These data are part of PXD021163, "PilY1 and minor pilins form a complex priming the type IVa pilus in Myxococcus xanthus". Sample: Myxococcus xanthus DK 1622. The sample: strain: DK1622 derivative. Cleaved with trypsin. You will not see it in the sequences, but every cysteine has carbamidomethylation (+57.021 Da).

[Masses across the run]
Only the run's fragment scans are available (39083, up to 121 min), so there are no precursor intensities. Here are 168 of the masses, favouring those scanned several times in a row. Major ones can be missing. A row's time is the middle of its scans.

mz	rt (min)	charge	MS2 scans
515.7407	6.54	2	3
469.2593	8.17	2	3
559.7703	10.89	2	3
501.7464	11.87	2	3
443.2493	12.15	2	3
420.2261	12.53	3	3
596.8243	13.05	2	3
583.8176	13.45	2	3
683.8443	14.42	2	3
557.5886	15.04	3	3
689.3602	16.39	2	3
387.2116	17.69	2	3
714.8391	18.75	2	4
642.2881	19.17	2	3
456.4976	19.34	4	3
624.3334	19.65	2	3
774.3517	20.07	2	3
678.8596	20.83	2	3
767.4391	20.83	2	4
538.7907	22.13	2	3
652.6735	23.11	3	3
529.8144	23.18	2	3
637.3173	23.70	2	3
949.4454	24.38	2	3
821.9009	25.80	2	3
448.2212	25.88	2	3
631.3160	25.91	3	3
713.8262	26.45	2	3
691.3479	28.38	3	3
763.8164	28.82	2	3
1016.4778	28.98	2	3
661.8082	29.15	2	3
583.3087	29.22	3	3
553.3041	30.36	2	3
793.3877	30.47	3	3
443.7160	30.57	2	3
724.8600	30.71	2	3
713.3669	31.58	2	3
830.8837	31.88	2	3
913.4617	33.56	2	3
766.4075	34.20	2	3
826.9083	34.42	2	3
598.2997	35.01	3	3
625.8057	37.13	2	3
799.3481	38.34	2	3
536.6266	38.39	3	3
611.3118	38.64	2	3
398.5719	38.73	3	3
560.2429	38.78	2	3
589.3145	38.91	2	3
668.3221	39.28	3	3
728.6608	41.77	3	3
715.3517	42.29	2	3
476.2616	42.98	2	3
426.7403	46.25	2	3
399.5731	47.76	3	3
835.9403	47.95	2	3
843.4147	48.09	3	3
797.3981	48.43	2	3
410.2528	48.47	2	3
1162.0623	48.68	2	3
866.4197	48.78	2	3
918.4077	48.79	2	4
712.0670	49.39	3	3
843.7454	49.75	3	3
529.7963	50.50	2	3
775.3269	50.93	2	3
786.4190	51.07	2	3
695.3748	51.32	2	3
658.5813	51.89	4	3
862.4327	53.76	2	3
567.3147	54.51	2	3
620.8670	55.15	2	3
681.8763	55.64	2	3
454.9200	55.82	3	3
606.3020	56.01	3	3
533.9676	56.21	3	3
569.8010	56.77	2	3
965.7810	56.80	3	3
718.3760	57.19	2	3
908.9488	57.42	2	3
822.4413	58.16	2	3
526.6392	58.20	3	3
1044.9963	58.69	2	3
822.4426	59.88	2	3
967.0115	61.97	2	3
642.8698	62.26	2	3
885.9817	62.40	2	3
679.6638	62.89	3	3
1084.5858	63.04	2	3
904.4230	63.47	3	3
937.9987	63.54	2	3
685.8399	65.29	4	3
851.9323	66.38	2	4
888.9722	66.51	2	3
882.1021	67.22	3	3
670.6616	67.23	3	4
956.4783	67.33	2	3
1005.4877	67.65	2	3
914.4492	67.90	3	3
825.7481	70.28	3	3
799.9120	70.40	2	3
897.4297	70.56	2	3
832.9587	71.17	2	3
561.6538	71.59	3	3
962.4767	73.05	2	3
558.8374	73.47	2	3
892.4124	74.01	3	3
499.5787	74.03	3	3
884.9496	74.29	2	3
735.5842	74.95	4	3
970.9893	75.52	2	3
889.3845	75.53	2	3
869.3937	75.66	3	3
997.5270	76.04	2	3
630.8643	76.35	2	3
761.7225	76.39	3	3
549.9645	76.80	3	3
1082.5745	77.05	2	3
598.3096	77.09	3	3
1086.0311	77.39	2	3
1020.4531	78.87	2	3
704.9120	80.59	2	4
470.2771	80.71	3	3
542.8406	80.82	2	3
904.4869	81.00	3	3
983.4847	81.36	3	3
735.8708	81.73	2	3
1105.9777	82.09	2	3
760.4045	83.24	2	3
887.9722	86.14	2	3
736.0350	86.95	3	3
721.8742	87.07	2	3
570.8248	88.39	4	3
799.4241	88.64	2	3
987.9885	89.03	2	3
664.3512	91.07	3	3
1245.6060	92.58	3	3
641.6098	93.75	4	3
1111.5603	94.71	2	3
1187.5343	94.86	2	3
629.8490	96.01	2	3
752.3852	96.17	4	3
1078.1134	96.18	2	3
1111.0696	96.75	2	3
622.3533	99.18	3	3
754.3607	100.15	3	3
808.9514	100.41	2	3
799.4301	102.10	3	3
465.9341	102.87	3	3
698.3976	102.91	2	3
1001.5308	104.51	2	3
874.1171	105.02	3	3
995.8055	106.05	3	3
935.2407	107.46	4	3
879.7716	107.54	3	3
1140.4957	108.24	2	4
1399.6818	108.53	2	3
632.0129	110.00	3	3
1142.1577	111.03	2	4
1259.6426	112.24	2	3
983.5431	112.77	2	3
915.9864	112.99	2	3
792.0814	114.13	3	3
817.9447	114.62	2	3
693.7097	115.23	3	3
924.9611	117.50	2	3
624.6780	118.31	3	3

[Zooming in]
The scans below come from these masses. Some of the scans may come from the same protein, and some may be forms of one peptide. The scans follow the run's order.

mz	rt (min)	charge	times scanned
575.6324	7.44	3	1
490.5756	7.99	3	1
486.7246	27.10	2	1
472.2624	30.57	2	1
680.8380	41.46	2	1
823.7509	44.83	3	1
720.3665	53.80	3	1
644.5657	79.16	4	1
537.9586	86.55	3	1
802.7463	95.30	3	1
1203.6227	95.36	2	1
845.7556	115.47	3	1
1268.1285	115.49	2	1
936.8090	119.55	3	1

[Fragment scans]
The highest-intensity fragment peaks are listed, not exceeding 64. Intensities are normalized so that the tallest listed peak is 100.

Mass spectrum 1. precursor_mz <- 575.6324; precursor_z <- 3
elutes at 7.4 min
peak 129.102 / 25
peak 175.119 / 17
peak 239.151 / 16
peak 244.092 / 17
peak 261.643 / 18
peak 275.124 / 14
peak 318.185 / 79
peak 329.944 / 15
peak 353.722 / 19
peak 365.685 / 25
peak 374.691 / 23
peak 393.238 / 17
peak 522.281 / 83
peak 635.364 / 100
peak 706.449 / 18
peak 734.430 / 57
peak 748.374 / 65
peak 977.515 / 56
Proposed sequence: VRHELVQDPEHHTK, 90%
Protein: DNA gyrase subunit B (gyrB, Q1DFM8)
Peaks accounted for:
peak 129.102 / 25 y1-H2O
peak 175.119 / 17 none
peak 239.151 / 16 b2-NH3
peak 244.092 / 17 int QD
peak 261.643 / 18 b4²⁺
peak 275.124 / 14 int HH
peak 318.185 / 79 b5²⁺
peak 329.944 / 15 none
peak 353.722 / 19 none
peak 365.685 / 25 y6-H2O²⁺
peak 374.691 / 23 y6²⁺
peak 393.238 / 17 b3
peak 522.281 / 83 b4
peak 635.364 / 100 b5
peak 706.449 / 18 none
peak 734.430 / 57 b6
peak 748.374 / 65 y6
peak 977.515 / 56 b8

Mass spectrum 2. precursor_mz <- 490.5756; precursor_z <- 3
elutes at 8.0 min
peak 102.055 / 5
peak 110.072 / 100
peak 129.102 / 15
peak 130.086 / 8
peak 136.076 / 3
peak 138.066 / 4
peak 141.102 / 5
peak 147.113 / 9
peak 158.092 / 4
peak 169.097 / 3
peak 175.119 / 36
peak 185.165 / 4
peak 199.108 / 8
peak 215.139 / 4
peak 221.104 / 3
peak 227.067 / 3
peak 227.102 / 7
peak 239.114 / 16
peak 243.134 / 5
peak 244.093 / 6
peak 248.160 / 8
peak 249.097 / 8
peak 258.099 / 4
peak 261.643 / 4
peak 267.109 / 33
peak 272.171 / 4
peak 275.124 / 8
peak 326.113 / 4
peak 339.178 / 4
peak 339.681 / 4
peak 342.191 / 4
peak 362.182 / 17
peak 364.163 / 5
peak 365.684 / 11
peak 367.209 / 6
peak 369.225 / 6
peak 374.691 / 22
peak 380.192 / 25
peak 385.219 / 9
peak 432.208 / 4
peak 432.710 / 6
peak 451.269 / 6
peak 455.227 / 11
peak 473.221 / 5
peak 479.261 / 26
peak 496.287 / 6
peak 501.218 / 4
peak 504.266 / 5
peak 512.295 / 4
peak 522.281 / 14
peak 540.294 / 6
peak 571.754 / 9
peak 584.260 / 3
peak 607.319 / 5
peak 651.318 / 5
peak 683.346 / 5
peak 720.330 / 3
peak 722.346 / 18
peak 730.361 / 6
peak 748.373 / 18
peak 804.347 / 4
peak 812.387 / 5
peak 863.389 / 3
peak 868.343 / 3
Against scan 1, the neutral mass is about 255.17 Da lighter. Recurring here: scan 1's y6 and y6²⁺. Moved by the same mass: that scan's b4 to 267.109 (b2 here), b5 to 380.192 (b3 here), b6 to 479.261 (b4 here), b8 to 722.346 (b6 here).
Proposed sequence: HELVQDPEHHTK, 99%
Protein: DNA gyrase subunit B (gyrB, Q1DFM8)
Peaks accounted for:
peak 102.055 / 5 imm(E)
peak 110.072 / 100 imm(H)
peak 129.102 / 15 y1-H2O
peak 130.086 / 8 y1-NH3
peak 136.076 / 3 none
peak 138.066 / 4 none
peak 141.102 / 5 none
peak 147.113 / 9 y1
peak 158.092 / 4 none
peak 169.097 / 3 none
peak 175.119 / 36 none
peak 185.165 / 4 none
peak 199.108 / 8 int PE-CO
peak 215.139 / 4 int EL-CO
peak 221.104 / 3 none
peak 227.067 / 3 none
peak 227.102 / 7 int PE
peak 239.114 / 16 a2
peak 243.134 / 5 int EL
peak 244.093 / 6 int QD
peak 248.160 / 8 y2
peak 249.097 / 8 b2-H2O
peak 258.099 / 4 none
peak 261.643 / 4 y4²⁺
peak 267.109 / 33 b2
peak 272.171 / 4 none
peak 275.124 / 8 int HH
peak 326.113 / 4 none
peak 339.178 / 4 none
peak 339.681 / 4 none
peak 342.191 / 4 none
peak 362.182 / 17 b3-H2O
peak 364.163 / 5 int PEH
peak 365.684 / 11 y6-H2O²⁺
peak 367.209 / 6 y3-H2O
peak 369.225 / 6 none
peak 374.691 / 22 y6²⁺
peak 380.192 / 25 b3
peak 385.219 / 9 y3
peak 432.208 / 4 y7²⁺
peak 432.710 / 6 none
peak 451.269 / 6 a4
peak 455.227 / 11 none
peak 473.221 / 5 none
peak 479.261 / 26 b4
peak 496.287 / 6 none
peak 501.218 / 4 int PEHH
peak 504.266 / 5 y4-H2O
peak 512.295 / 4 none
peak 522.281 / 14 y4
peak 540.294 / 6 none
peak 571.754 / 9 none
peak 584.260 / 3 none
peak 607.319 / 5 b5
peak 651.318 / 5 y5
peak 683.346 / 5 none
peak 720.330 / 3 none
peak 722.346 / 18 b6
peak 730.361 / 6 y6-H2O
peak 748.373 / 18 y6
peak 804.347 / 4 none
peak 812.387 / 5 none
peak 863.389 / 3 none
peak 868.343 / 3 none

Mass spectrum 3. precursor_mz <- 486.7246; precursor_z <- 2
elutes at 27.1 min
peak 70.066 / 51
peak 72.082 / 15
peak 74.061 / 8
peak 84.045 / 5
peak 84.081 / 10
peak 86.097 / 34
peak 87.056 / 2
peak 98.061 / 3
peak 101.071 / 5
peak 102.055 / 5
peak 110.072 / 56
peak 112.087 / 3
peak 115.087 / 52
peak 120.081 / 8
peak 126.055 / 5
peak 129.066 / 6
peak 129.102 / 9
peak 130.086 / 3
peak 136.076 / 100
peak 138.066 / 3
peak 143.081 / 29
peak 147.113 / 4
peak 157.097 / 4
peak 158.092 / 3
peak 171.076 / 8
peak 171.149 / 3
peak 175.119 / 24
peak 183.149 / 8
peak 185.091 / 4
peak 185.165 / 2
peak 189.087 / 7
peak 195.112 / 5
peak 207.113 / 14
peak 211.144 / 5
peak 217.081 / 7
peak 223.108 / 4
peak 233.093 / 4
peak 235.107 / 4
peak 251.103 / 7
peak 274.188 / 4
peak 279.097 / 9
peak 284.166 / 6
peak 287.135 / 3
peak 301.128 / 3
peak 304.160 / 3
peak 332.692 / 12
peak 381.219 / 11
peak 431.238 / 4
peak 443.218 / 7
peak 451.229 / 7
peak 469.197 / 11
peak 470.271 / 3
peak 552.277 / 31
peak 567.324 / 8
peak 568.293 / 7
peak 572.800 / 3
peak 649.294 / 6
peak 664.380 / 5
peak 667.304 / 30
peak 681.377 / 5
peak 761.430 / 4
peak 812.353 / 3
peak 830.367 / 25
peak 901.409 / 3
Proposed sequence: AAYDTFER, 99%
Protein: DNA gyrase subunit B (gyrB, Q1DFM8)
Peaks accounted for:
peak 70.066 / 51 none
peak 72.082 / 15 none
peak 74.061 / 8 imm(T)
peak 84.045 / 5 imm(E-H2O)
peak 84.081 / 10 none
peak 86.097 / 34 none
peak 87.056 / 2 none
peak 98.061 / 3 none
peak 101.071 / 5 none
peak 102.055 / 5 imm(E)
peak 110.072 / 56 none
peak 112.087 / 3 imm(R-NH3)
peak 115.087 / 52 a2
peak 120.081 / 8 imm(F)
peak 126.055 / 5 none
peak 129.066 / 6 none
peak 129.102 / 9 none
peak 130.086 / 3 none
peak 136.076 / 100 imm(Y)
peak 138.066 / 3 none
peak 143.081 / 29 b2
peak 147.113 / 4 none
peak 157.097 / 4 none
peak 158.092 / 3 y1-NH3
peak 171.076 / 8 none
peak 171.149 / 3 none
peak 175.119 / 24 y1
peak 183.149 / 8 none
peak 185.091 / 4 none
peak 185.165 / 2 none
peak 189.087 / 7 int DT-CO
peak 195.112 / 5 none
peak 207.113 / 14 int AY-CO
peak 211.144 / 5 none
peak 217.081 / 7 int DT
peak 223.108 / 4 none
peak 233.093 / 4 none
peak 235.107 / 4 int AY
peak 251.103 / 7 int YD-CO
peak 274.188 / 4 none
peak 279.097 / 9 int YD
peak 284.166 / 6 none
peak 287.135 / 3 y2-NH3
peak 301.128 / 3 none
peak 304.160 / 3 y2
peak 332.692 / 12 none
peak 381.219 / 11 none
peak 431.238 / 4 none
peak 443.218 / 7 none
peak 451.229 / 7 y3
peak 469.197 / 11 none
peak 470.271 / 3 none
peak 552.277 / 31 y4
peak 567.324 / 8 none
peak 568.293 / 7 none
peak 572.800 / 3 none
peak 649.294 / 6 y5-H2O
peak 664.380 / 5 none
peak 667.304 / 30 y5
peak 681.377 / 5 none
peak 761.430 / 4 none
peak 812.353 / 3 y6-H2O
peak 830.367 / 25 y6
peak 901.409 / 3 y7

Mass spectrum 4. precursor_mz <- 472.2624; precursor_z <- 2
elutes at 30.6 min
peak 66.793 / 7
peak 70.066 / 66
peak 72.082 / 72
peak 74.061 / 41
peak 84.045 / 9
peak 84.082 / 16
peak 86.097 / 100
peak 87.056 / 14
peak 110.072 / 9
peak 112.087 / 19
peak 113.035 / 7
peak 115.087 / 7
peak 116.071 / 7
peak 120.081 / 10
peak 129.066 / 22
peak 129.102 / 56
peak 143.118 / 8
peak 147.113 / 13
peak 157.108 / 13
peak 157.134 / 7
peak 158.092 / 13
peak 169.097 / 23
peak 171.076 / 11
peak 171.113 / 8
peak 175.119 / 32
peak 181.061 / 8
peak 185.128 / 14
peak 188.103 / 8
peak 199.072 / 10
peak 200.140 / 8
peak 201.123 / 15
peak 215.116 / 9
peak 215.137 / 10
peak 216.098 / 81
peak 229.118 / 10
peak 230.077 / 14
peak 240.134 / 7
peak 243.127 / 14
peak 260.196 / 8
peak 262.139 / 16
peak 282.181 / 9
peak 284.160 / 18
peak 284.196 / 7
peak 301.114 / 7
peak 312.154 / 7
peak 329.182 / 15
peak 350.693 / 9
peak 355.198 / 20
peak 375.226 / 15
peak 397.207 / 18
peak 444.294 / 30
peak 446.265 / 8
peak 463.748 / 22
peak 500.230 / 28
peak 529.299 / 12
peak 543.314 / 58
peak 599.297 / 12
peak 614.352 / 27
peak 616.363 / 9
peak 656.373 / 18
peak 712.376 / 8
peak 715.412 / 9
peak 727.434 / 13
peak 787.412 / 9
Proposed sequence: RMPDVLGR, 99%
Protein: DNA gyrase subunit B (gyrB, Q1DFM8)
Peaks accounted for:
peak 66.793 / 7 none
peak 70.066 / 66 imm(P)
peak 72.082 / 72 imm(V)
peak 74.061 / 41 none
peak 84.045 / 9 none
peak 84.082 / 16 none
peak 86.097 / 100 imm(L/I)
peak 87.056 / 14 none
peak 110.072 / 9 none
peak 112.087 / 19 imm(R-NH3)
peak 113.035 / 7 none
peak 115.087 / 7 none
peak 116.071 / 7 none
peak 120.081 / 10 none
peak 129.066 / 22 none
peak 129.102 / 56 none
peak 143.118 / 8 none
peak 147.113 / 13 none
peak 157.108 / 13 y1-H2O
peak 157.134 / 7 none
peak 158.092 / 13 y1-NH3
peak 169.097 / 23 none
peak 171.076 / 11 none
peak 171.113 / 8 none
peak 175.119 / 32 y1
peak 181.061 / 8 none
peak 185.128 / 14 none
peak 188.103 / 8 none
peak 199.072 / 10 none
peak 200.140 / 8 none
peak 201.123 / 15 none
peak 215.116 / 9 y2-NH3
peak 215.137 / 10 none
peak 216.098 / 81 none
peak 229.118 / 10 none
peak 230.077 / 14 none
peak 240.134 / 7 none
peak 243.127 / 14 none
peak 260.196 / 8 none
peak 262.139 / 16 none
peak 282.181 / 9 none
peak 284.160 / 18 none
peak 284.196 / 7 none
peak 301.114 / 7 none
peak 312.154 / 7 int PDV
peak 329.182 / 15 none
peak 350.693 / 9 none
peak 355.198 / 20 none
peak 375.226 / 15 none
peak 397.207 / 18 none
peak 444.294 / 30 y4
peak 446.265 / 8 none
peak 463.748 / 22 parent-NH3²⁺
peak 500.230 / 28 b4
peak 529.299 / 12 none
peak 543.314 / 58 none
peak 599.297 / 12 b5
peak 614.352 / 27 none
peak 616.363 / 9 none
peak 656.373 / 18 y6
peak 712.376 / 8 b6
peak 715.412 / 9 none
peak 727.434 / 13 none
peak 787.412 / 9 y7

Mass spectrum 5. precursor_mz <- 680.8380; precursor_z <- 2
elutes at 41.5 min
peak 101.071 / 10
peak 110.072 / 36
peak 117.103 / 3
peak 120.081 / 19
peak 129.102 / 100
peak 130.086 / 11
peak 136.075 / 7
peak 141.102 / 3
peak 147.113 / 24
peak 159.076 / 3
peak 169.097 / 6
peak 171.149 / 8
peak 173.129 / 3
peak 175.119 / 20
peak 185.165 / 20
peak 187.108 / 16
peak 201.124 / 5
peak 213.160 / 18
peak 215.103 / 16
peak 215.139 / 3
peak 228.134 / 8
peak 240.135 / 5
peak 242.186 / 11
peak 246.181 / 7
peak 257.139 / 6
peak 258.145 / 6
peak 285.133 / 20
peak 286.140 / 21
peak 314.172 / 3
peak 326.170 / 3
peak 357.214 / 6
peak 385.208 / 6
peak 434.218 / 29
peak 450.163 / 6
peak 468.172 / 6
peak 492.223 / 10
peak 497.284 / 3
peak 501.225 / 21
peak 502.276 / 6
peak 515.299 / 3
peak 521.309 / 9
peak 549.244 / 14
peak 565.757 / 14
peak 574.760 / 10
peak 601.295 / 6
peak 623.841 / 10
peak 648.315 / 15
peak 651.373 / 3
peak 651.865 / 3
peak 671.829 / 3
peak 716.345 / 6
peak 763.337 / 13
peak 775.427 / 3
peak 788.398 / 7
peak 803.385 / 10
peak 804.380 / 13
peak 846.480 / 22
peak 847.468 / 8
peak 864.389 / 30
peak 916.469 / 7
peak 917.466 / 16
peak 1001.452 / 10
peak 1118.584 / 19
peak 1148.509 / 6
Proposed sequence: LVFHTDVN(deam)GAMR, 99%
Protein: DNA gyrase subunit B (gyrB, Q1DFM8)
Peaks accounted for:
peak 101.071 / 10 none
peak 110.072 / 36 imm(H)
peak 117.103 / 3 none
peak 120.081 / 19 imm(F)
peak 129.102 / 100 none
peak 130.086 / 11 none
peak 136.075 / 7 none
peak 141.102 / 3 none
peak 147.113 / 24 none
peak 159.076 / 3 none
peak 169.097 / 6 none
peak 171.149 / 8 none
peak 173.129 / 3 none
peak 175.119 / 20 y1
peak 185.165 / 20 a2
peak 187.108 / 16 none
peak 201.124 / 5 none
peak 213.160 / 18 b2
peak 215.103 / 16 none
peak 215.139 / 3 none
peak 228.134 / 8 none
peak 240.135 / 5 none
peak 242.186 / 11 none
peak 246.181 / 7 none
peak 257.139 / 6 none
peak 258.145 / 6 none
peak 285.133 / 20 none
peak 286.140 / 21 none
peak 314.172 / 3 none
peak 326.170 / 3 none
peak 357.214 / 6 none
peak 385.208 / 6 none
peak 434.218 / 29 y4
peak 450.163 / 6 none
peak 468.172 / 6 none
peak 492.223 / 10 y9-H2O²⁺
peak 497.284 / 3 b4
peak 501.225 / 21 y9²⁺
peak 502.276 / 6 none
peak 515.299 / 3 none
peak 521.309 / 9 none
peak 549.244 / 14 y5
peak 565.757 / 14 y10-H2O²⁺
peak 574.760 / 10 y10²⁺
peak 601.295 / 6 none
peak 623.841 / 10 none
peak 648.315 / 15 y6
peak 651.373 / 3 none
peak 651.865 / 3 none
peak 671.829 / 3 parent-H2O²⁺
peak 716.345 / 6 none
peak 763.337 / 13 y7
peak 775.427 / 3 none
peak 788.398 / 7 none
peak 803.385 / 10 none
peak 804.380 / 13 none
peak 846.480 / 22 none
peak 847.468 / 8 none
peak 864.389 / 30 y8
peak 916.469 / 7 none
peak 917.466 / 16 none
peak 1001.452 / 10 y9
peak 1118.584 / 19 none
peak 1148.509 / 6 y10

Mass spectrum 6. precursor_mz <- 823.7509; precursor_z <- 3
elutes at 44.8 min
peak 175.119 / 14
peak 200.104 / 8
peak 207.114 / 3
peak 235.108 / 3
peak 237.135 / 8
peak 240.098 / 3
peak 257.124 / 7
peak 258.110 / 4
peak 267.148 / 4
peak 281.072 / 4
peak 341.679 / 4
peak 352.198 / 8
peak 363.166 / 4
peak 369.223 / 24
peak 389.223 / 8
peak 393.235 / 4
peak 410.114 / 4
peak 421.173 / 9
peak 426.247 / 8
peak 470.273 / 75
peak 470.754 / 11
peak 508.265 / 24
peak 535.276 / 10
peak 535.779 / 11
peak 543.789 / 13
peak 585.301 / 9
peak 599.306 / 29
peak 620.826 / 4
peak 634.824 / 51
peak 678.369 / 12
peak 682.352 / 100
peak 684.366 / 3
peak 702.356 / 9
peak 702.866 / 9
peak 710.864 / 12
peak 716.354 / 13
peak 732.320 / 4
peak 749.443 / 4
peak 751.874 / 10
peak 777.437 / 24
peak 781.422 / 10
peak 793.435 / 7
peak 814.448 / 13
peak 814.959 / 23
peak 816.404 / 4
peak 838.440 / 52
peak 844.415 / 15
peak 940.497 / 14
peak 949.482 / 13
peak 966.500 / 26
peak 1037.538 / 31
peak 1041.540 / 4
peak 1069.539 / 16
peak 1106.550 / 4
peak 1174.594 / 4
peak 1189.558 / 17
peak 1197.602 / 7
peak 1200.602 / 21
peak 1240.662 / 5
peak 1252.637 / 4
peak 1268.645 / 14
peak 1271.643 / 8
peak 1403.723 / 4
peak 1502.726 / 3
Proposed sequence: VHRN(deam)GIVYEQAYAQGVPDTPPR as its M+1 isotope, 90%
Protein: DNA gyrase subunit B (gyrB, Q1DFM8)
Peaks accounted for:
peak 175.119 / 14 y1
peak 200.104 / 8 int QA
peak 207.114 / 3 int AY-CO
peak 235.108 / 3 int AY
peak 237.135 / 8 b2
peak 240.098 / 3 int EQ-H2O
peak 257.124 / 7 int AQG
peak 258.110 / 4 int EQ
peak 267.148 / 4 none
peak 281.072 / 4 none
peak 341.679 / 4 y6²⁺
peak 352.198 / 8 y3-NH3
peak 363.166 / 4 int QAY
peak 369.223 / 24 y3
peak 389.223 / 8 b7²⁺
peak 393.235 / 4 b3
peak 410.114 / 4 none
peak 421.173 / 9 int YEQ
peak 426.247 / 8 none
peak 470.273 / 75 y4
peak 470.754 / 11 b8²⁺
peak 508.265 / 24 b4
peak 535.276 / 10 b9²⁺
peak 535.779 / 11 b9²⁺ M+1
peak 543.789 / 13 none
peak 585.301 / 9 y5
peak 599.306 / 29 b10²⁺
peak 620.826 / 4 none
peak 634.824 / 51 b11²⁺
peak 678.369 / 12 b6
peak 682.352 / 100 y6
peak 684.366 / 3 none
peak 702.356 / 9 none
peak 702.866 / 9 none
peak 710.864 / 12 none
peak 716.354 / 13 b12²⁺
peak 732.320 / 4 none
peak 749.443 / 4 a7
peak 751.874 / 10 b13²⁺
peak 777.437 / 24 b7
peak 781.422 / 10 y7
peak 793.435 / 7 none
peak 814.448 / 13 none
peak 814.959 / 23 none
peak 816.404 / 4 none
peak 838.440 / 52 y8
peak 844.415 / 15 b15²⁺
peak 940.497 / 14 b8
peak 949.482 / 13 y9-NH3
peak 966.500 / 26 y9
peak 1037.538 / 31 y10
peak 1041.540 / 4 none
peak 1069.539 / 16 b9
peak 1106.550 / 4 none
peak 1174.594 / 4 none
peak 1189.558 / 17 none
peak 1197.602 / 7 b10
peak 1200.602 / 21 y11
peak 1240.662 / 5 none
peak 1252.637 / 4 none
peak 1268.645 / 14 b11
peak 1271.643 / 8 y12
peak 1403.723 / 4 none
peak 1502.726 / 3 b13

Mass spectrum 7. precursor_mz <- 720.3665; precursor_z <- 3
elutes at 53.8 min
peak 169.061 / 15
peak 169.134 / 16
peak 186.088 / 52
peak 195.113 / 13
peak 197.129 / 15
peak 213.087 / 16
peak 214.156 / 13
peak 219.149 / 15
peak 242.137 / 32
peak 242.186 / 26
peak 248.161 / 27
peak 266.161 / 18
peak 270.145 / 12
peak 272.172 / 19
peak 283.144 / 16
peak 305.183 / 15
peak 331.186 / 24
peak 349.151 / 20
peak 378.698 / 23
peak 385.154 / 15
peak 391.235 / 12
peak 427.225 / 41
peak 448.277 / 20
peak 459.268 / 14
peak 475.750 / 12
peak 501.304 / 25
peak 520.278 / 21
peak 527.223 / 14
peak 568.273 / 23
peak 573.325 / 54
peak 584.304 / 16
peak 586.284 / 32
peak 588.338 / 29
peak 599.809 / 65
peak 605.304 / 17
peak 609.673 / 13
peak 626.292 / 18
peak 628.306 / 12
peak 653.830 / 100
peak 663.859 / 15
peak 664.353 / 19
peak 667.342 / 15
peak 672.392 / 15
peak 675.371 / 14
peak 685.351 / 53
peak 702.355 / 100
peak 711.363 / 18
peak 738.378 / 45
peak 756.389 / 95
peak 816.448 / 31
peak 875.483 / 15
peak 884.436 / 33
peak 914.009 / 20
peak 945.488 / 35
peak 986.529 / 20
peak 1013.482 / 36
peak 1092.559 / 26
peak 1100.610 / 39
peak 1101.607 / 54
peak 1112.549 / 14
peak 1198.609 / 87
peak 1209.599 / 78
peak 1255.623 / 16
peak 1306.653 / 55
Proposed sequence: TPATGSAVAPPPVEYGTDSITK, 99%
Protein: DNA gyrase subunit B (gyrB, Q1DFM8)
Peaks accounted for:
peak 169.061 / 15 none
peak 169.134 / 16 int PV-CO
peak 186.088 / 52 none
peak 195.113 / 13 int PP
peak 197.129 / 15 int PV
peak 213.087 / 16 none
peak 214.156 / 13 none
peak 219.149 / 15 none
peak 242.137 / 32 none
peak 242.186 / 26 none
peak 248.161 / 27 y2
peak 266.161 / 18 none
peak 270.145 / 12 b3
peak 272.172 / 19 none
peak 283.144 / 16 none
peak 305.183 / 15 none
peak 331.186 / 24 none
peak 349.151 / 20 none
peak 378.698 / 23 none
peak 385.154 / 15 none
peak 391.235 / 12 int PPPV
peak 427.225 / 41 none
peak 448.277 / 20 y4
peak 459.268 / 14 none
peak 475.750 / 12 none
peak 501.304 / 25 none
peak 520.278 / 21 int PPPVE
peak 527.223 / 14 none
peak 568.273 / 23 b7-H2O
peak 573.325 / 54 none
peak 584.304 / 16 none
peak 586.284 / 32 b7
peak 588.338 / 29 none
peak 599.809 / 65 none
peak 605.304 / 17 y11²⁺
peak 609.673 / 13 none
peak 626.292 / 18 none
peak 628.306 / 12 none
peak 653.830 / 100 y12²⁺
peak 663.859 / 15 none
peak 664.353 / 19 y6
peak 667.342 / 15 b8-H2O
peak 672.392 / 15 none
peak 675.371 / 14 none
peak 685.351 / 53 b8
peak 702.355 / 100 y13²⁺
peak 711.363 / 18 none
peak 738.378 / 45 b9-H2O
peak 756.389 / 95 b9
peak 816.448 / 31 none
peak 875.483 / 15 none
peak 884.436 / 33 y8
peak 914.009 / 20 none
peak 945.488 / 35 y19²⁺
peak 986.529 / 20 none
peak 1013.482 / 36 y9
peak 1092.559 / 26 none
peak 1100.610 / 39 none
peak 1101.607 / 54 none
peak 1112.549 / 14 y10
peak 1198.609 / 87 none
peak 1209.599 / 78 y11
peak 1255.623 / 16 none
peak 1306.653 / 55 y12

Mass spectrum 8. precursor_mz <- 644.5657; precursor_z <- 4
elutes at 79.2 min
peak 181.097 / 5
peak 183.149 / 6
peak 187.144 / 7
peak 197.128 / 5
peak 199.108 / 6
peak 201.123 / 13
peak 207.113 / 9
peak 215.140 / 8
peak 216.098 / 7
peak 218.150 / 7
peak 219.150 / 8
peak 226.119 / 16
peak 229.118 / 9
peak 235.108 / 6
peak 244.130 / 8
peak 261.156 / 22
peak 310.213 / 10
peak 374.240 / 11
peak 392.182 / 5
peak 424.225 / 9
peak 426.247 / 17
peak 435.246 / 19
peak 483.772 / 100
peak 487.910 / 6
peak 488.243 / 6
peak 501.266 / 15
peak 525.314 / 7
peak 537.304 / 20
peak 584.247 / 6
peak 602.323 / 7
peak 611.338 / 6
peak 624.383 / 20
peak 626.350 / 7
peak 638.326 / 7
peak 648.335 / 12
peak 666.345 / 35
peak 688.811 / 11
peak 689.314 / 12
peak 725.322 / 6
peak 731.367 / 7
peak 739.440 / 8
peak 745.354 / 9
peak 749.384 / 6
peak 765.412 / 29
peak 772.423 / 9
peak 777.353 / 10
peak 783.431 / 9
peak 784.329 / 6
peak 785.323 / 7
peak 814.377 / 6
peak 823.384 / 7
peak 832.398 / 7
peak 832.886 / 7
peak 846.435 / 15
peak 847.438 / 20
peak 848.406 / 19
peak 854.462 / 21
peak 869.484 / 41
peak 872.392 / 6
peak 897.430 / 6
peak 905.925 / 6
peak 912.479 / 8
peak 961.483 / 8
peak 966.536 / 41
Proposed sequence: TNKEHDFKFDGGISSFVEYLNK, 99%
Protein: DNA gyrase subunit B (gyrB, Q1DFM8)
Peaks accounted for:
peak 181.097 / 5 none
peak 183.149 / 6 none
peak 187.144 / 7 none
peak 197.128 / 5 none
peak 199.108 / 6 none
peak 201.123 / 13 none
peak 207.113 / 9 none
peak 215.140 / 8 none
peak 216.098 / 7 b2
peak 218.150 / 7 none
peak 219.150 / 8 none
peak 226.119 / 16 none
peak 229.118 / 9 none
peak 235.108 / 6 none
peak 244.130 / 8 y2-NH3
peak 261.156 / 22 y2
peak 310.213 / 10 none
peak 374.240 / 11 y3
peak 392.182 / 5 int VEY
peak 424.225 / 9 none
peak 426.247 / 17 none
peak 435.246 / 19 none
peak 483.772 / 100 none
peak 487.910 / 6 none
peak 488.243 / 6 none
peak 501.266 / 15 none
peak 525.314 / 7 none
peak 537.304 / 20 y4
peak 584.247 / 6 none
peak 602.323 / 7 none
peak 611.338 / 6 none
peak 624.383 / 20 none
peak 626.350 / 7 none
peak 638.326 / 7 none
peak 648.335 / 12 y5-H2O
peak 666.345 / 35 y5
peak 688.811 / 11 b12²⁺
peak 689.314 / 12 b12²⁺ M+1
peak 725.322 / 6 b6
peak 731.367 / 7 none
peak 739.440 / 8 none
peak 745.354 / 9 b13²⁺
peak 749.384 / 6 none
peak 765.412 / 29 y6
peak 772.423 / 9 none
peak 777.353 / 10 none
peak 783.431 / 9 none
peak 784.329 / 6 none
peak 785.323 / 7 none
peak 814.377 / 6 none
peak 823.384 / 7 b15-H2O²⁺
peak 832.398 / 7 none
peak 832.886 / 7 none
peak 846.435 / 15 none
peak 847.438 / 20 none
peak 848.406 / 19 none
peak 854.462 / 21 none
peak 869.484 / 41 none
peak 872.392 / 6 b7
peak 897.430 / 6 none
peak 905.925 / 6 b16²⁺
peak 912.479 / 8 y7
peak 961.483 / 8 none
peak 966.536 / 41 none
Likely co-fragmented peptide: DLKPTLDALPPAVQEAVR (3+, m/z 645.03): b2 229.118, y5 602.323, b8 854.462, y8 869.484, y9 966.536

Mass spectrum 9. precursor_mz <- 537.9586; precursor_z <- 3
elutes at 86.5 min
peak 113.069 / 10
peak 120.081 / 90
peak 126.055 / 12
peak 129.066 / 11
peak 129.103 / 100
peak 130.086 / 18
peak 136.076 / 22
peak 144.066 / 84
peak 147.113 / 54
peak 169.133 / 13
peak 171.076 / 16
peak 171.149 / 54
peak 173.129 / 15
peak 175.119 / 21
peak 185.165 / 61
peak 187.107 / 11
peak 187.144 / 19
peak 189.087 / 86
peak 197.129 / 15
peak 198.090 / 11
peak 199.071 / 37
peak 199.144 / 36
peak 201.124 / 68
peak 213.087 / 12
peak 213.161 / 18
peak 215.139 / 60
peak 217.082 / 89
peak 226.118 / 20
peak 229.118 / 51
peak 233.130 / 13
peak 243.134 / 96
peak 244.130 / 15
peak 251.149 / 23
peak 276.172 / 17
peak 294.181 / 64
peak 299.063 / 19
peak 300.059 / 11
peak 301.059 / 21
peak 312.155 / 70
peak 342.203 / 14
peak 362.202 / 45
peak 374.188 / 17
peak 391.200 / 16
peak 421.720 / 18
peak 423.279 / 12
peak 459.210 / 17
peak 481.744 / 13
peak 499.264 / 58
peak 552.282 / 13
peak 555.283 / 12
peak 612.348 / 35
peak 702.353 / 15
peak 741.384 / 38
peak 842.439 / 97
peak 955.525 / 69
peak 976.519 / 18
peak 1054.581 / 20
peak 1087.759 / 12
Proposed sequence: DTLEVVLTELHAGSK, 99%
Protein: DNA gyrase subunit B (gyrB, Q1DFM8)
Peaks accounted for:
peak 113.069 / 10 none
peak 120.081 / 90 none
peak 126.055 / 12 none
peak 129.066 / 11 none
peak 129.103 / 100 y1-H2O
peak 130.086 / 18 y1-NH3
peak 136.076 / 22 none
peak 144.066 / 84 none
peak 147.113 / 54 y1
peak 169.133 / 13 none
peak 171.076 / 16 none
peak 171.149 / 54 none
peak 173.129 / 15 none
peak 175.119 / 21 none
peak 185.165 / 61 none
peak 187.107 / 11 none
peak 187.144 / 19 none
peak 189.087 / 86 a2
peak 197.129 / 15 none
peak 198.090 / 11 none
peak 199.071 / 37 b2-H2O
peak 199.144 / 36 none
peak 201.124 / 68 none
peak 213.087 / 12 none
peak 213.161 / 18 none
peak 215.139 / 60 none
peak 217.082 / 89 b2
peak 226.118 / 20 none
peak 229.118 / 51 none
peak 233.130 / 13 none
peak 243.134 / 96 none
peak 244.130 / 15 none
peak 251.149 / 23 none
peak 276.172 / 17 none
peak 294.181 / 64 none
peak 299.063 / 19 none
peak 300.059 / 11 none
peak 301.059 / 21 none
peak 312.155 / 70 b3-H2O
peak 342.203 / 14 int LEV
peak 362.202 / 45 y4
peak 374.188 / 17 none
peak 391.200 / 16 none
peak 421.720 / 18 y8²⁺
peak 423.279 / 12 none
peak 459.210 / 17 b4
peak 481.744 / 13 none
peak 499.264 / 58 y5
peak 552.282 / 13 none
peak 555.283 / 12 none
peak 612.348 / 35 y6
peak 702.353 / 15 none
peak 741.384 / 38 y7
peak 842.439 / 97 y8
peak 955.525 / 69 y9
peak 976.519 / 18 none
peak 1054.581 / 20 y10
peak 1087.759 / 12 none

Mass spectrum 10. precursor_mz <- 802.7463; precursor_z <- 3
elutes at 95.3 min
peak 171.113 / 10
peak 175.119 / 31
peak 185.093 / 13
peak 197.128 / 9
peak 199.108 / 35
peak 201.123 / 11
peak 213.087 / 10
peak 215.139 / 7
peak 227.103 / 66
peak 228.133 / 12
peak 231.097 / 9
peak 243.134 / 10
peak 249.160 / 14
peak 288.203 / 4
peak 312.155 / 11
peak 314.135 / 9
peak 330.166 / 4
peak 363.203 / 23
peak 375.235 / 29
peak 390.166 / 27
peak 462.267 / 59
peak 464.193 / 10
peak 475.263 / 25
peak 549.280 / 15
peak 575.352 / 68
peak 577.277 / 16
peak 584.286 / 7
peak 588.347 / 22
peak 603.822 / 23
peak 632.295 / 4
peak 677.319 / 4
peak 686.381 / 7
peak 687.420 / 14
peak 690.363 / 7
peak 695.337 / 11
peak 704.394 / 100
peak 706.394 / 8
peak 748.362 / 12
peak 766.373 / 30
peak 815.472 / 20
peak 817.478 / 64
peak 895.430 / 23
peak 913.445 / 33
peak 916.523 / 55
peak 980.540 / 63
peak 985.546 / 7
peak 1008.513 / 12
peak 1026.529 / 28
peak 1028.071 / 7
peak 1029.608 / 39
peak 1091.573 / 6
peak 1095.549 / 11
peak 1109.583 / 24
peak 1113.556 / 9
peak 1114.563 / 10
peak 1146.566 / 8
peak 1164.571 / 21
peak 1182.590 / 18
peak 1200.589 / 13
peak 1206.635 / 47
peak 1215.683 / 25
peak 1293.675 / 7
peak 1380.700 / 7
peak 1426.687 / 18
Proposed sequence: ETVLDHAFLSSPEYLELSSLR, 99%
Protein: DNA gyrase subunit B (gyrB, Q1DFM8)
Peaks accounted for:
peak 171.113 / 10 none
peak 175.119 / 31 y1
peak 185.093 / 13 int SP
peak 197.128 / 9 none
peak 199.108 / 35 int PE-CO
peak 201.123 / 11 int TV
peak 213.087 / 10 b2-H2O
peak 215.139 / 7 int LE-CO
peak 227.103 / 66 int PE
peak 228.133 / 12 none
peak 231.097 / 9 b2
peak 243.134 / 10 int LE
peak 249.160 / 14 none
peak 288.203 / 4 y2
peak 312.155 / 11 b3-H2O
peak 314.135 / 9 int SPE
peak 330.166 / 4 b3
peak 363.203 / 23 none
peak 375.235 / 29 y3
peak 390.166 / 27 int PEY
peak 462.267 / 59 y4
peak 464.193 / 10 none
peak 475.263 / 25 none
peak 549.280 / 15 none
peak 575.352 / 68 y5
peak 577.277 / 16 none
peak 584.286 / 7 none
peak 588.347 / 22 none
peak 603.822 / 23 y10²⁺
peak 632.295 / 4 int PEYLE
peak 677.319 / 4 b6-H2O
peak 686.381 / 7 y6-H2O
peak 687.420 / 14 none
peak 690.363 / 7 none
peak 695.337 / 11 b6
peak 704.394 / 100 y6
peak 706.394 / 8 none
peak 748.362 / 12 b7-H2O
peak 766.373 / 30 b7
peak 815.472 / 20 none
peak 817.478 / 64 y7
peak 895.430 / 23 b8-H2O
peak 913.445 / 33 b8
peak 916.523 / 55 none
peak 980.540 / 63 y8
peak 985.546 / 7 none
peak 1008.513 / 12 b9-H2O
peak 1026.529 / 28 b9
peak 1028.071 / 7 none
peak 1029.608 / 39 none
peak 1091.573 / 6 y9-H2O
peak 1095.549 / 11 b10-H2O
peak 1109.583 / 24 y9
peak 1113.556 / 9 b10
peak 1114.563 / 10 b10 M+1
peak 1146.566 / 8 none
peak 1164.571 / 21 none
peak 1182.590 / 18 b11-H2O
peak 1200.589 / 13 b11
peak 1206.635 / 47 y10
peak 1215.683 / 25 none
peak 1293.675 / 7 y11
peak 1380.700 / 7 y12
peak 1426.687 / 18 b13

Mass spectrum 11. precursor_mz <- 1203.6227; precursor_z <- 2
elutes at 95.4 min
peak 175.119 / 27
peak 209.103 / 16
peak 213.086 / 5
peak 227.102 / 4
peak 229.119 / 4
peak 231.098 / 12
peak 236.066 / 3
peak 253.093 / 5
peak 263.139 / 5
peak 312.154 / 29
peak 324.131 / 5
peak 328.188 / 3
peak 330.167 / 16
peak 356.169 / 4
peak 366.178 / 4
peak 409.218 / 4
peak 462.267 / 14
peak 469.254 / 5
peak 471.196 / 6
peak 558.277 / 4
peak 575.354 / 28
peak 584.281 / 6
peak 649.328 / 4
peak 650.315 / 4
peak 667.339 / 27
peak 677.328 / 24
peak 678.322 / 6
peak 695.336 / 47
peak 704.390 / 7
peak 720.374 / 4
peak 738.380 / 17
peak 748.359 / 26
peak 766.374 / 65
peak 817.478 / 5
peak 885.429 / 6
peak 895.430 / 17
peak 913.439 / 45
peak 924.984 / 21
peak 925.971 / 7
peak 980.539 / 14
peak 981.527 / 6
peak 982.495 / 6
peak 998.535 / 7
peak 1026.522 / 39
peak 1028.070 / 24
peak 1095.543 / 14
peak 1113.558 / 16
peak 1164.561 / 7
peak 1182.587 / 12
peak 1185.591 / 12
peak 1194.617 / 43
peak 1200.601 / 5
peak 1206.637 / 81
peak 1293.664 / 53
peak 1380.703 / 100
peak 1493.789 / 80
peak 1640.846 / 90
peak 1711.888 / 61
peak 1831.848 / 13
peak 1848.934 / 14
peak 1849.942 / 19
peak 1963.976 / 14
Same neutral mass as scan 10, in a different charge state and at about the same time. Recurring here: that scan's y4, y5, y6, y7, y8, y10, y11 and y12.
Proposed sequence: ETVLDHAFLSSPEYLELSSLR, 90%
Protein: DNA gyrase subunit B (gyrB, Q1DFM8)
Peaks accounted for:
peak 175.119 / 27 y1
peak 209.103 / 16 int HA
peak 213.086 / 5 b2-H2O
peak 227.102 / 4 int PE
peak 229.119 / 4 int LD
peak 231.098 / 12 b2
peak 236.066 / 3 none
peak 253.093 / 5 int DH
peak 263.139 / 5 none
peak 312.154 / 29 b3-H2O
peak 324.131 / 5 int DHA
peak 328.188 / 3 int VLD
peak 330.167 / 16 b3
peak 356.169 / 4 int HAF
peak 366.178 / 4 int LDH
peak 409.218 / 4 none
peak 462.267 / 14 y4
peak 469.254 / 5 int HAFL
peak 471.196 / 6 int DHAF
peak 558.277 / 4 b5
peak 575.354 / 28 y5
peak 584.281 / 6 none
peak 649.328 / 4 b12²⁺
peak 650.315 / 4 none
peak 667.339 / 27 a6
peak 677.328 / 24 b6-H2O
peak 678.322 / 6 none
peak 695.336 / 47 b6
peak 704.390 / 7 y6
peak 720.374 / 4 none
peak 738.380 / 17 y13-H2O²⁺
peak 748.359 / 26 b7-H2O
peak 766.374 / 65 b7
peak 817.478 / 5 y7
peak 885.429 / 6 none
peak 895.430 / 17 b8-H2O
peak 913.439 / 45 b8
peak 924.984 / 21 y16²⁺
peak 925.971 / 7 none
peak 980.539 / 14 y8
peak 981.527 / 6 none
peak 982.495 / 6 y17²⁺
peak 998.535 / 7 a9
peak 1026.522 / 39 b9
peak 1028.070 / 24 none
peak 1095.543 / 14 b10-H2O
peak 1113.558 / 16 b10
peak 1164.561 / 7 none
peak 1182.587 / 12 b11-H2O
peak 1185.591 / 12 none
peak 1194.617 / 43 parent-H2O²⁺
peak 1200.601 / 5 b11
peak 1206.637 / 81 y10
peak 1293.664 / 53 y11
peak 1380.703 / 100 y12
peak 1493.789 / 80 y13
peak 1640.846 / 90 y14
peak 1711.888 / 61 y15
peak 1831.848 / 13 b16
peak 1848.934 / 14 y16
peak 1849.942 / 19 y16 M+1
peak 1963.976 / 14 y17

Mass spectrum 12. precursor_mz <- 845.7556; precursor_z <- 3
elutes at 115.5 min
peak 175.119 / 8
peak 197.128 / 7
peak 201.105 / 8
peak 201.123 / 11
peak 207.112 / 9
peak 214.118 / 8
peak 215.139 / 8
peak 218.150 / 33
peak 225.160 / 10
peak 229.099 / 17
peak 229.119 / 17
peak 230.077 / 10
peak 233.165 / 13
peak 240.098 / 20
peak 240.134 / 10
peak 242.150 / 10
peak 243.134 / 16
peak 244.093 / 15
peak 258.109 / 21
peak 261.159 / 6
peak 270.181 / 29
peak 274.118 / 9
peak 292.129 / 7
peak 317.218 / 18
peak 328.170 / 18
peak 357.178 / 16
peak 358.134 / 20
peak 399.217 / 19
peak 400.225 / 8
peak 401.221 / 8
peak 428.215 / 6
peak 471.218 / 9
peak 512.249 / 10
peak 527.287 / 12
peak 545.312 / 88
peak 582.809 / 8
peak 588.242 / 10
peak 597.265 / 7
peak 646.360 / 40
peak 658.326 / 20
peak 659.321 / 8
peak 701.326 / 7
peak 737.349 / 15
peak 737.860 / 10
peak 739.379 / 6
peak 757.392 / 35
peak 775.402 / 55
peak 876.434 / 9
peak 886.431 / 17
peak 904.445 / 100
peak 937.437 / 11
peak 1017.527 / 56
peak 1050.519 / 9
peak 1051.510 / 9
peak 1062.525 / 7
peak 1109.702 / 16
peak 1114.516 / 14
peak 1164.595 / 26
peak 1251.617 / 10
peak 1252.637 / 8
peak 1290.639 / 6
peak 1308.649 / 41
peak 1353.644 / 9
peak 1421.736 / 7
Proposed sequence: GLVEQMVNDQLGSFLEETPMVAK, 99%
Protein: DNA gyrase subunit B (gyrB, Q1DFM8)
Peaks accounted for:
peak 175.119 / 8 none
peak 197.128 / 7 none
peak 201.105 / 8 int PM-CO
peak 201.123 / 11 y2-NH3
peak 207.112 / 9 none
peak 214.118 / 8 int VN
peak 215.139 / 8 int LE-CO
peak 218.150 / 33 y2
peak 225.160 / 10 none
peak 229.099 / 17 int PM
peak 229.119 / 17 int VE
peak 230.077 / 10 int ND
peak 233.165 / 13 int FL-CO
peak 240.098 / 20 int EQ-H2O
peak 240.134 / 10 none
peak 242.150 / 10 int QL
peak 243.134 / 16 int LE
peak 244.093 / 15 int DQ
peak 258.109 / 21 int EQ
peak 261.159 / 6 int FL
peak 270.181 / 29 b3
peak 274.118 / 9 int GSF-H2O
peak 292.129 / 7 int GSF
peak 317.218 / 18 y3
peak 328.170 / 18 int PMV
peak 357.178 / 16 int VEQ
peak 358.134 / 20 int NDQ
peak 399.217 / 19 none
peak 400.225 / 8 none
peak 401.221 / 8 none
peak 428.215 / 6 none
peak 471.218 / 9 int NDQL
peak 512.249 / 10 none
peak 527.287 / 12 b5
peak 545.312 / 88 y5
peak 582.809 / 8 none
peak 588.242 / 10 none
peak 597.265 / 7 none
peak 646.360 / 40 y6
peak 658.326 / 20 b6
peak 659.321 / 8 none
peak 701.326 / 7 none
peak 737.349 / 15 none
peak 737.860 / 10 none
peak 739.379 / 6 b7-H2O
peak 757.392 / 35 b7
peak 775.402 / 55 y7
peak 876.434 / 9 none
peak 886.431 / 17 y8-H2O
peak 904.445 / 100 y8
peak 937.437 / 11 none
peak 1017.527 / 56 y9
peak 1050.519 / 9 none
peak 1051.510 / 9 none
peak 1062.525 / 7 none
peak 1109.702 / 16 none
peak 1114.516 / 14 b10
peak 1164.595 / 26 y10
peak 1251.617 / 10 none
peak 1252.637 / 8 none
peak 1290.639 / 6 y12-H2O
peak 1308.649 / 41 y12
peak 1353.644 / 9 b13-H2O
peak 1421.736 / 7 y13

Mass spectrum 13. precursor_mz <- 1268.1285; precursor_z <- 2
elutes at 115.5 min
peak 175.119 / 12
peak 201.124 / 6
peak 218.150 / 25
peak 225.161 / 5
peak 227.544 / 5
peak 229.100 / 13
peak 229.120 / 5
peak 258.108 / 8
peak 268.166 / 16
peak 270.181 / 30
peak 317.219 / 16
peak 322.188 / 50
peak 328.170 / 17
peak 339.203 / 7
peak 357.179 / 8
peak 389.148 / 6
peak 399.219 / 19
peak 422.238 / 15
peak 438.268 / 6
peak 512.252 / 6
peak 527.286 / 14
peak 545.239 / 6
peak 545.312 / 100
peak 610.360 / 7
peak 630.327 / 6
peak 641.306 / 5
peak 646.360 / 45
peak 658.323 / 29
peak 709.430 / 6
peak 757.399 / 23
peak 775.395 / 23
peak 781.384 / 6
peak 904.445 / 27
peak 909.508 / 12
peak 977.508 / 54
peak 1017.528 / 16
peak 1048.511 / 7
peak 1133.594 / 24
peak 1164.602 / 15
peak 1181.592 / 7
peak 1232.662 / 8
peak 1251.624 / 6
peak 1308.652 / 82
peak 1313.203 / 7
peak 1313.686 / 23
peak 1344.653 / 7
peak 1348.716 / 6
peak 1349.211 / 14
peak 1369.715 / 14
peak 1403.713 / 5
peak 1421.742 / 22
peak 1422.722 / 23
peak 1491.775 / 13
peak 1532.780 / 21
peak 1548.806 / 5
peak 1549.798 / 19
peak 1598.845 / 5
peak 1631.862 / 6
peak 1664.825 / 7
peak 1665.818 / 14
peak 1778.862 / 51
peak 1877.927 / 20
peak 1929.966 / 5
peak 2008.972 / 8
The same neutral mass as scan 12, in a different charge state and at about the same time. Shared peaks include scan 12's y5, y6, y7, y8, y9, y10, y12 and y13.
Proposed sequence: GLVEQMVNDQLGSFLEETPMVAK, 99%
Protein: DNA gyrase subunit B (gyrB, Q1DFM8)
Peaks accounted for:
peak 175.119 / 12 none
peak 201.124 / 6 y2-NH3
peak 218.150 / 25 y2
peak 225.161 / 5 none
peak 227.544 / 5 none
peak 229.100 / 13 int PM
peak 229.120 / 5 int VE
peak 258.108 / 8 int EQ
peak 268.166 / 16 none
peak 270.181 / 30 b3
peak 317.219 / 16 y3
peak 322.188 / 50 none
peak 328.170 / 17 int PMV
peak 339.203 / 7 none
peak 357.179 / 8 int VEQ
peak 389.148 / 6 int EQM
peak 399.219 / 19 b4
peak 422.238 / 15 none
peak 438.268 / 6 none
peak 512.252 / 6 none
peak 527.286 / 14 b5
peak 545.239 / 6 none
peak 545.312 / 100 y5
peak 610.360 / 7 none
peak 630.327 / 6 a6
peak 641.306 / 5 none
peak 646.360 / 45 y6
peak 658.323 / 29 b6
peak 709.430 / 6 none
peak 757.399 / 23 b7
peak 775.395 / 23 y7
peak 781.384 / 6 none
peak 904.445 / 27 y8
peak 909.508 / 12 none
peak 977.508 / 54 none
peak 1017.528 / 16 y9
peak 1048.511 / 7 none
peak 1133.594 / 24 none
peak 1164.602 / 15 y10
peak 1181.592 / 7 none
peak 1232.662 / 8 none
peak 1251.624 / 6 y11
peak 1308.652 / 82 y12
peak 1313.203 / 7 none
peak 1313.686 / 23 none
peak 1344.653 / 7 none
peak 1348.716 / 6 none
peak 1349.211 / 14 none
peak 1369.715 / 14 none
peak 1403.713 / 5 y13-H2O
peak 1421.742 / 22 y13
peak 1422.722 / 23 none
peak 1491.775 / 13 none
peak 1532.780 / 21 y14-NH3
peak 1548.806 / 5 none
peak 1549.798 / 19 y14
peak 1598.845 / 5 none
peak 1631.862 / 6 none
peak 1664.825 / 7 y15
peak 1665.818 / 14 y15 M+1
peak 1778.862 / 51 y16
peak 1877.927 / 20 y17
peak 1929.966 / 5 none
peak 2008.972 / 8 y18

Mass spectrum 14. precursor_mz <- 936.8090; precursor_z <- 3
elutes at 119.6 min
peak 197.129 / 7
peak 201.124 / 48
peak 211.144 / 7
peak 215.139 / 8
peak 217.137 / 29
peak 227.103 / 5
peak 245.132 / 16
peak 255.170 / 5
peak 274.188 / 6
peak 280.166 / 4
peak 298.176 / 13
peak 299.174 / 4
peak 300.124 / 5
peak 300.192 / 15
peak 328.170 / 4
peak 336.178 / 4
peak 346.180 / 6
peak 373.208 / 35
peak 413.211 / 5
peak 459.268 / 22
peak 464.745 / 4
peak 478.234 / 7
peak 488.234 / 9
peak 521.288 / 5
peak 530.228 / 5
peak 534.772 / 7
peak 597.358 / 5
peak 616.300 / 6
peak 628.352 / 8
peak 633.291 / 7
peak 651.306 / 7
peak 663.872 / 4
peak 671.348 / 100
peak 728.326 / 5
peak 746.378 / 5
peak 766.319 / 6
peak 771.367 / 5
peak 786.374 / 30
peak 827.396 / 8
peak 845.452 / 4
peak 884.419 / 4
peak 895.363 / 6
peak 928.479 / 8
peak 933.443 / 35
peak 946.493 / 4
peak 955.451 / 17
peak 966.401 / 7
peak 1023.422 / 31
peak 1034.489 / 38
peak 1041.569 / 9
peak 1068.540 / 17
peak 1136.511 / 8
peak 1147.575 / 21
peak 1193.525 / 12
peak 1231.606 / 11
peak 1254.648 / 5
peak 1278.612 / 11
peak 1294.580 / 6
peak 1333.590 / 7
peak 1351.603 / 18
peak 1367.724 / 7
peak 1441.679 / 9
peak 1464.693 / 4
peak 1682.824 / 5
Proposed sequence: MLTSAEIVTLITALGTGIGAEDYDPEK, 99%
Protein: DNA gyrase subunit B (gyrB, Q1DFM8)
Peaks accounted for:
peak 197.129 / 7 none
peak 201.124 / 48 none
peak 211.144 / 7 none
peak 215.139 / 8 none
peak 217.137 / 29 a2
peak 227.103 / 5 none
peak 245.132 / 16 b2
peak 255.170 / 5 none
peak 274.188 / 6 none
peak 280.166 / 4 none
peak 298.176 / 13 none
peak 299.174 / 4 none
peak 300.124 / 5 none
peak 300.192 / 15 none
peak 328.170 / 4 b3-H2O
peak 336.178 / 4 none
peak 346.180 / 6 b3
peak 373.208 / 35 y3
peak 413.211 / 5 none
peak 459.268 / 22 none
peak 464.745 / 4 none
peak 478.234 / 7 none
peak 488.234 / 9 y4
peak 521.288 / 5 none
peak 530.228 / 5 none
peak 534.772 / 7 none
peak 597.358 / 5 none
peak 616.300 / 6 none
peak 628.352 / 8 none
peak 633.291 / 7 b6
peak 651.306 / 7 y5
peak 663.872 / 4 none
peak 671.348 / 100 none
peak 728.326 / 5 none
peak 746.378 / 5 b7
peak 766.319 / 6 y6
peak 771.367 / 5 none
peak 786.374 / 30 none
peak 827.396 / 8 none
peak 845.452 / 4 b8
peak 884.419 / 4 none
peak 895.363 / 6 y7
peak 928.479 / 8 b9-H2O
peak 933.443 / 35 none
peak 946.493 / 4 b9
peak 955.451 / 17 none
peak 966.401 / 7 y8
peak 1023.422 / 31 y9
peak 1034.489 / 38 none
peak 1041.569 / 9 b10-H2O
peak 1068.540 / 17 none
peak 1136.511 / 8 y10
peak 1147.575 / 21 none
peak 1193.525 / 12 y11
peak 1231.606 / 11 none
peak 1254.648 / 5 none
peak 1278.612 / 11 none
peak 1294.580 / 6 y12
peak 1333.590 / 7 y13-H2O
peak 1351.603 / 18 y13
peak 1367.724 / 7 none
peak 1441.679 / 9 none
peak 1464.693 / 4 y14
peak 1682.824 / 5 none

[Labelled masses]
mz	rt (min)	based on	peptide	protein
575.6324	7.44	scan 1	VRHELVQDPEHHTK	gyrB
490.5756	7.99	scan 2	HELVQDPEHHTK	gyrB
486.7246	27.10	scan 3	AAYDTFER	gyrB
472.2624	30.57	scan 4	RMPDVLGR	gyrB
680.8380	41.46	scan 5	LVFHTDVN(deam)GAMR	gyrB
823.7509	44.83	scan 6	VHRN(deam)GIVYEQAYAQGVPDTPPR as its M+1 isotope	gyrB
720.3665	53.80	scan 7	TPATGSAVAPPPVEYGTDSITK	gyrB
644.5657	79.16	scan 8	TNKEHDFKFDGGISSFVEYLNK	gyrB
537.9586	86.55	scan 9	DTLEVVLTELHAGSK	gyrB
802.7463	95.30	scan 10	ETVLDHAFLSSPEYLELSSLR	gyrB
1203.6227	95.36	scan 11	ETVLDHAFLSSPEYLELSSLR	gyrB
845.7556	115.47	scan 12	GLVEQMVNDQLGSFLEETPMVAK	gyrB
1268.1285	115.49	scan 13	GLVEQMVNDQLGSFLEETPMVAK	gyrB
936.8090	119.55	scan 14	MLTSAEIVTLITALGTGIGAEDYDPEK	gyrB

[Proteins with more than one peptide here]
- Scans 1, 2, 3, 4, 5, 6, 7, 8, 9, 10, 11, 12, 13 and 14: 12 peptides of DNA gyrase subunit B (gyrB, Q1DFM8). These scans cover residues 4-25, 102-116, 147-168, 222-243, 359-381, 473-499, 642-671 and 673-705 of its 815 residues.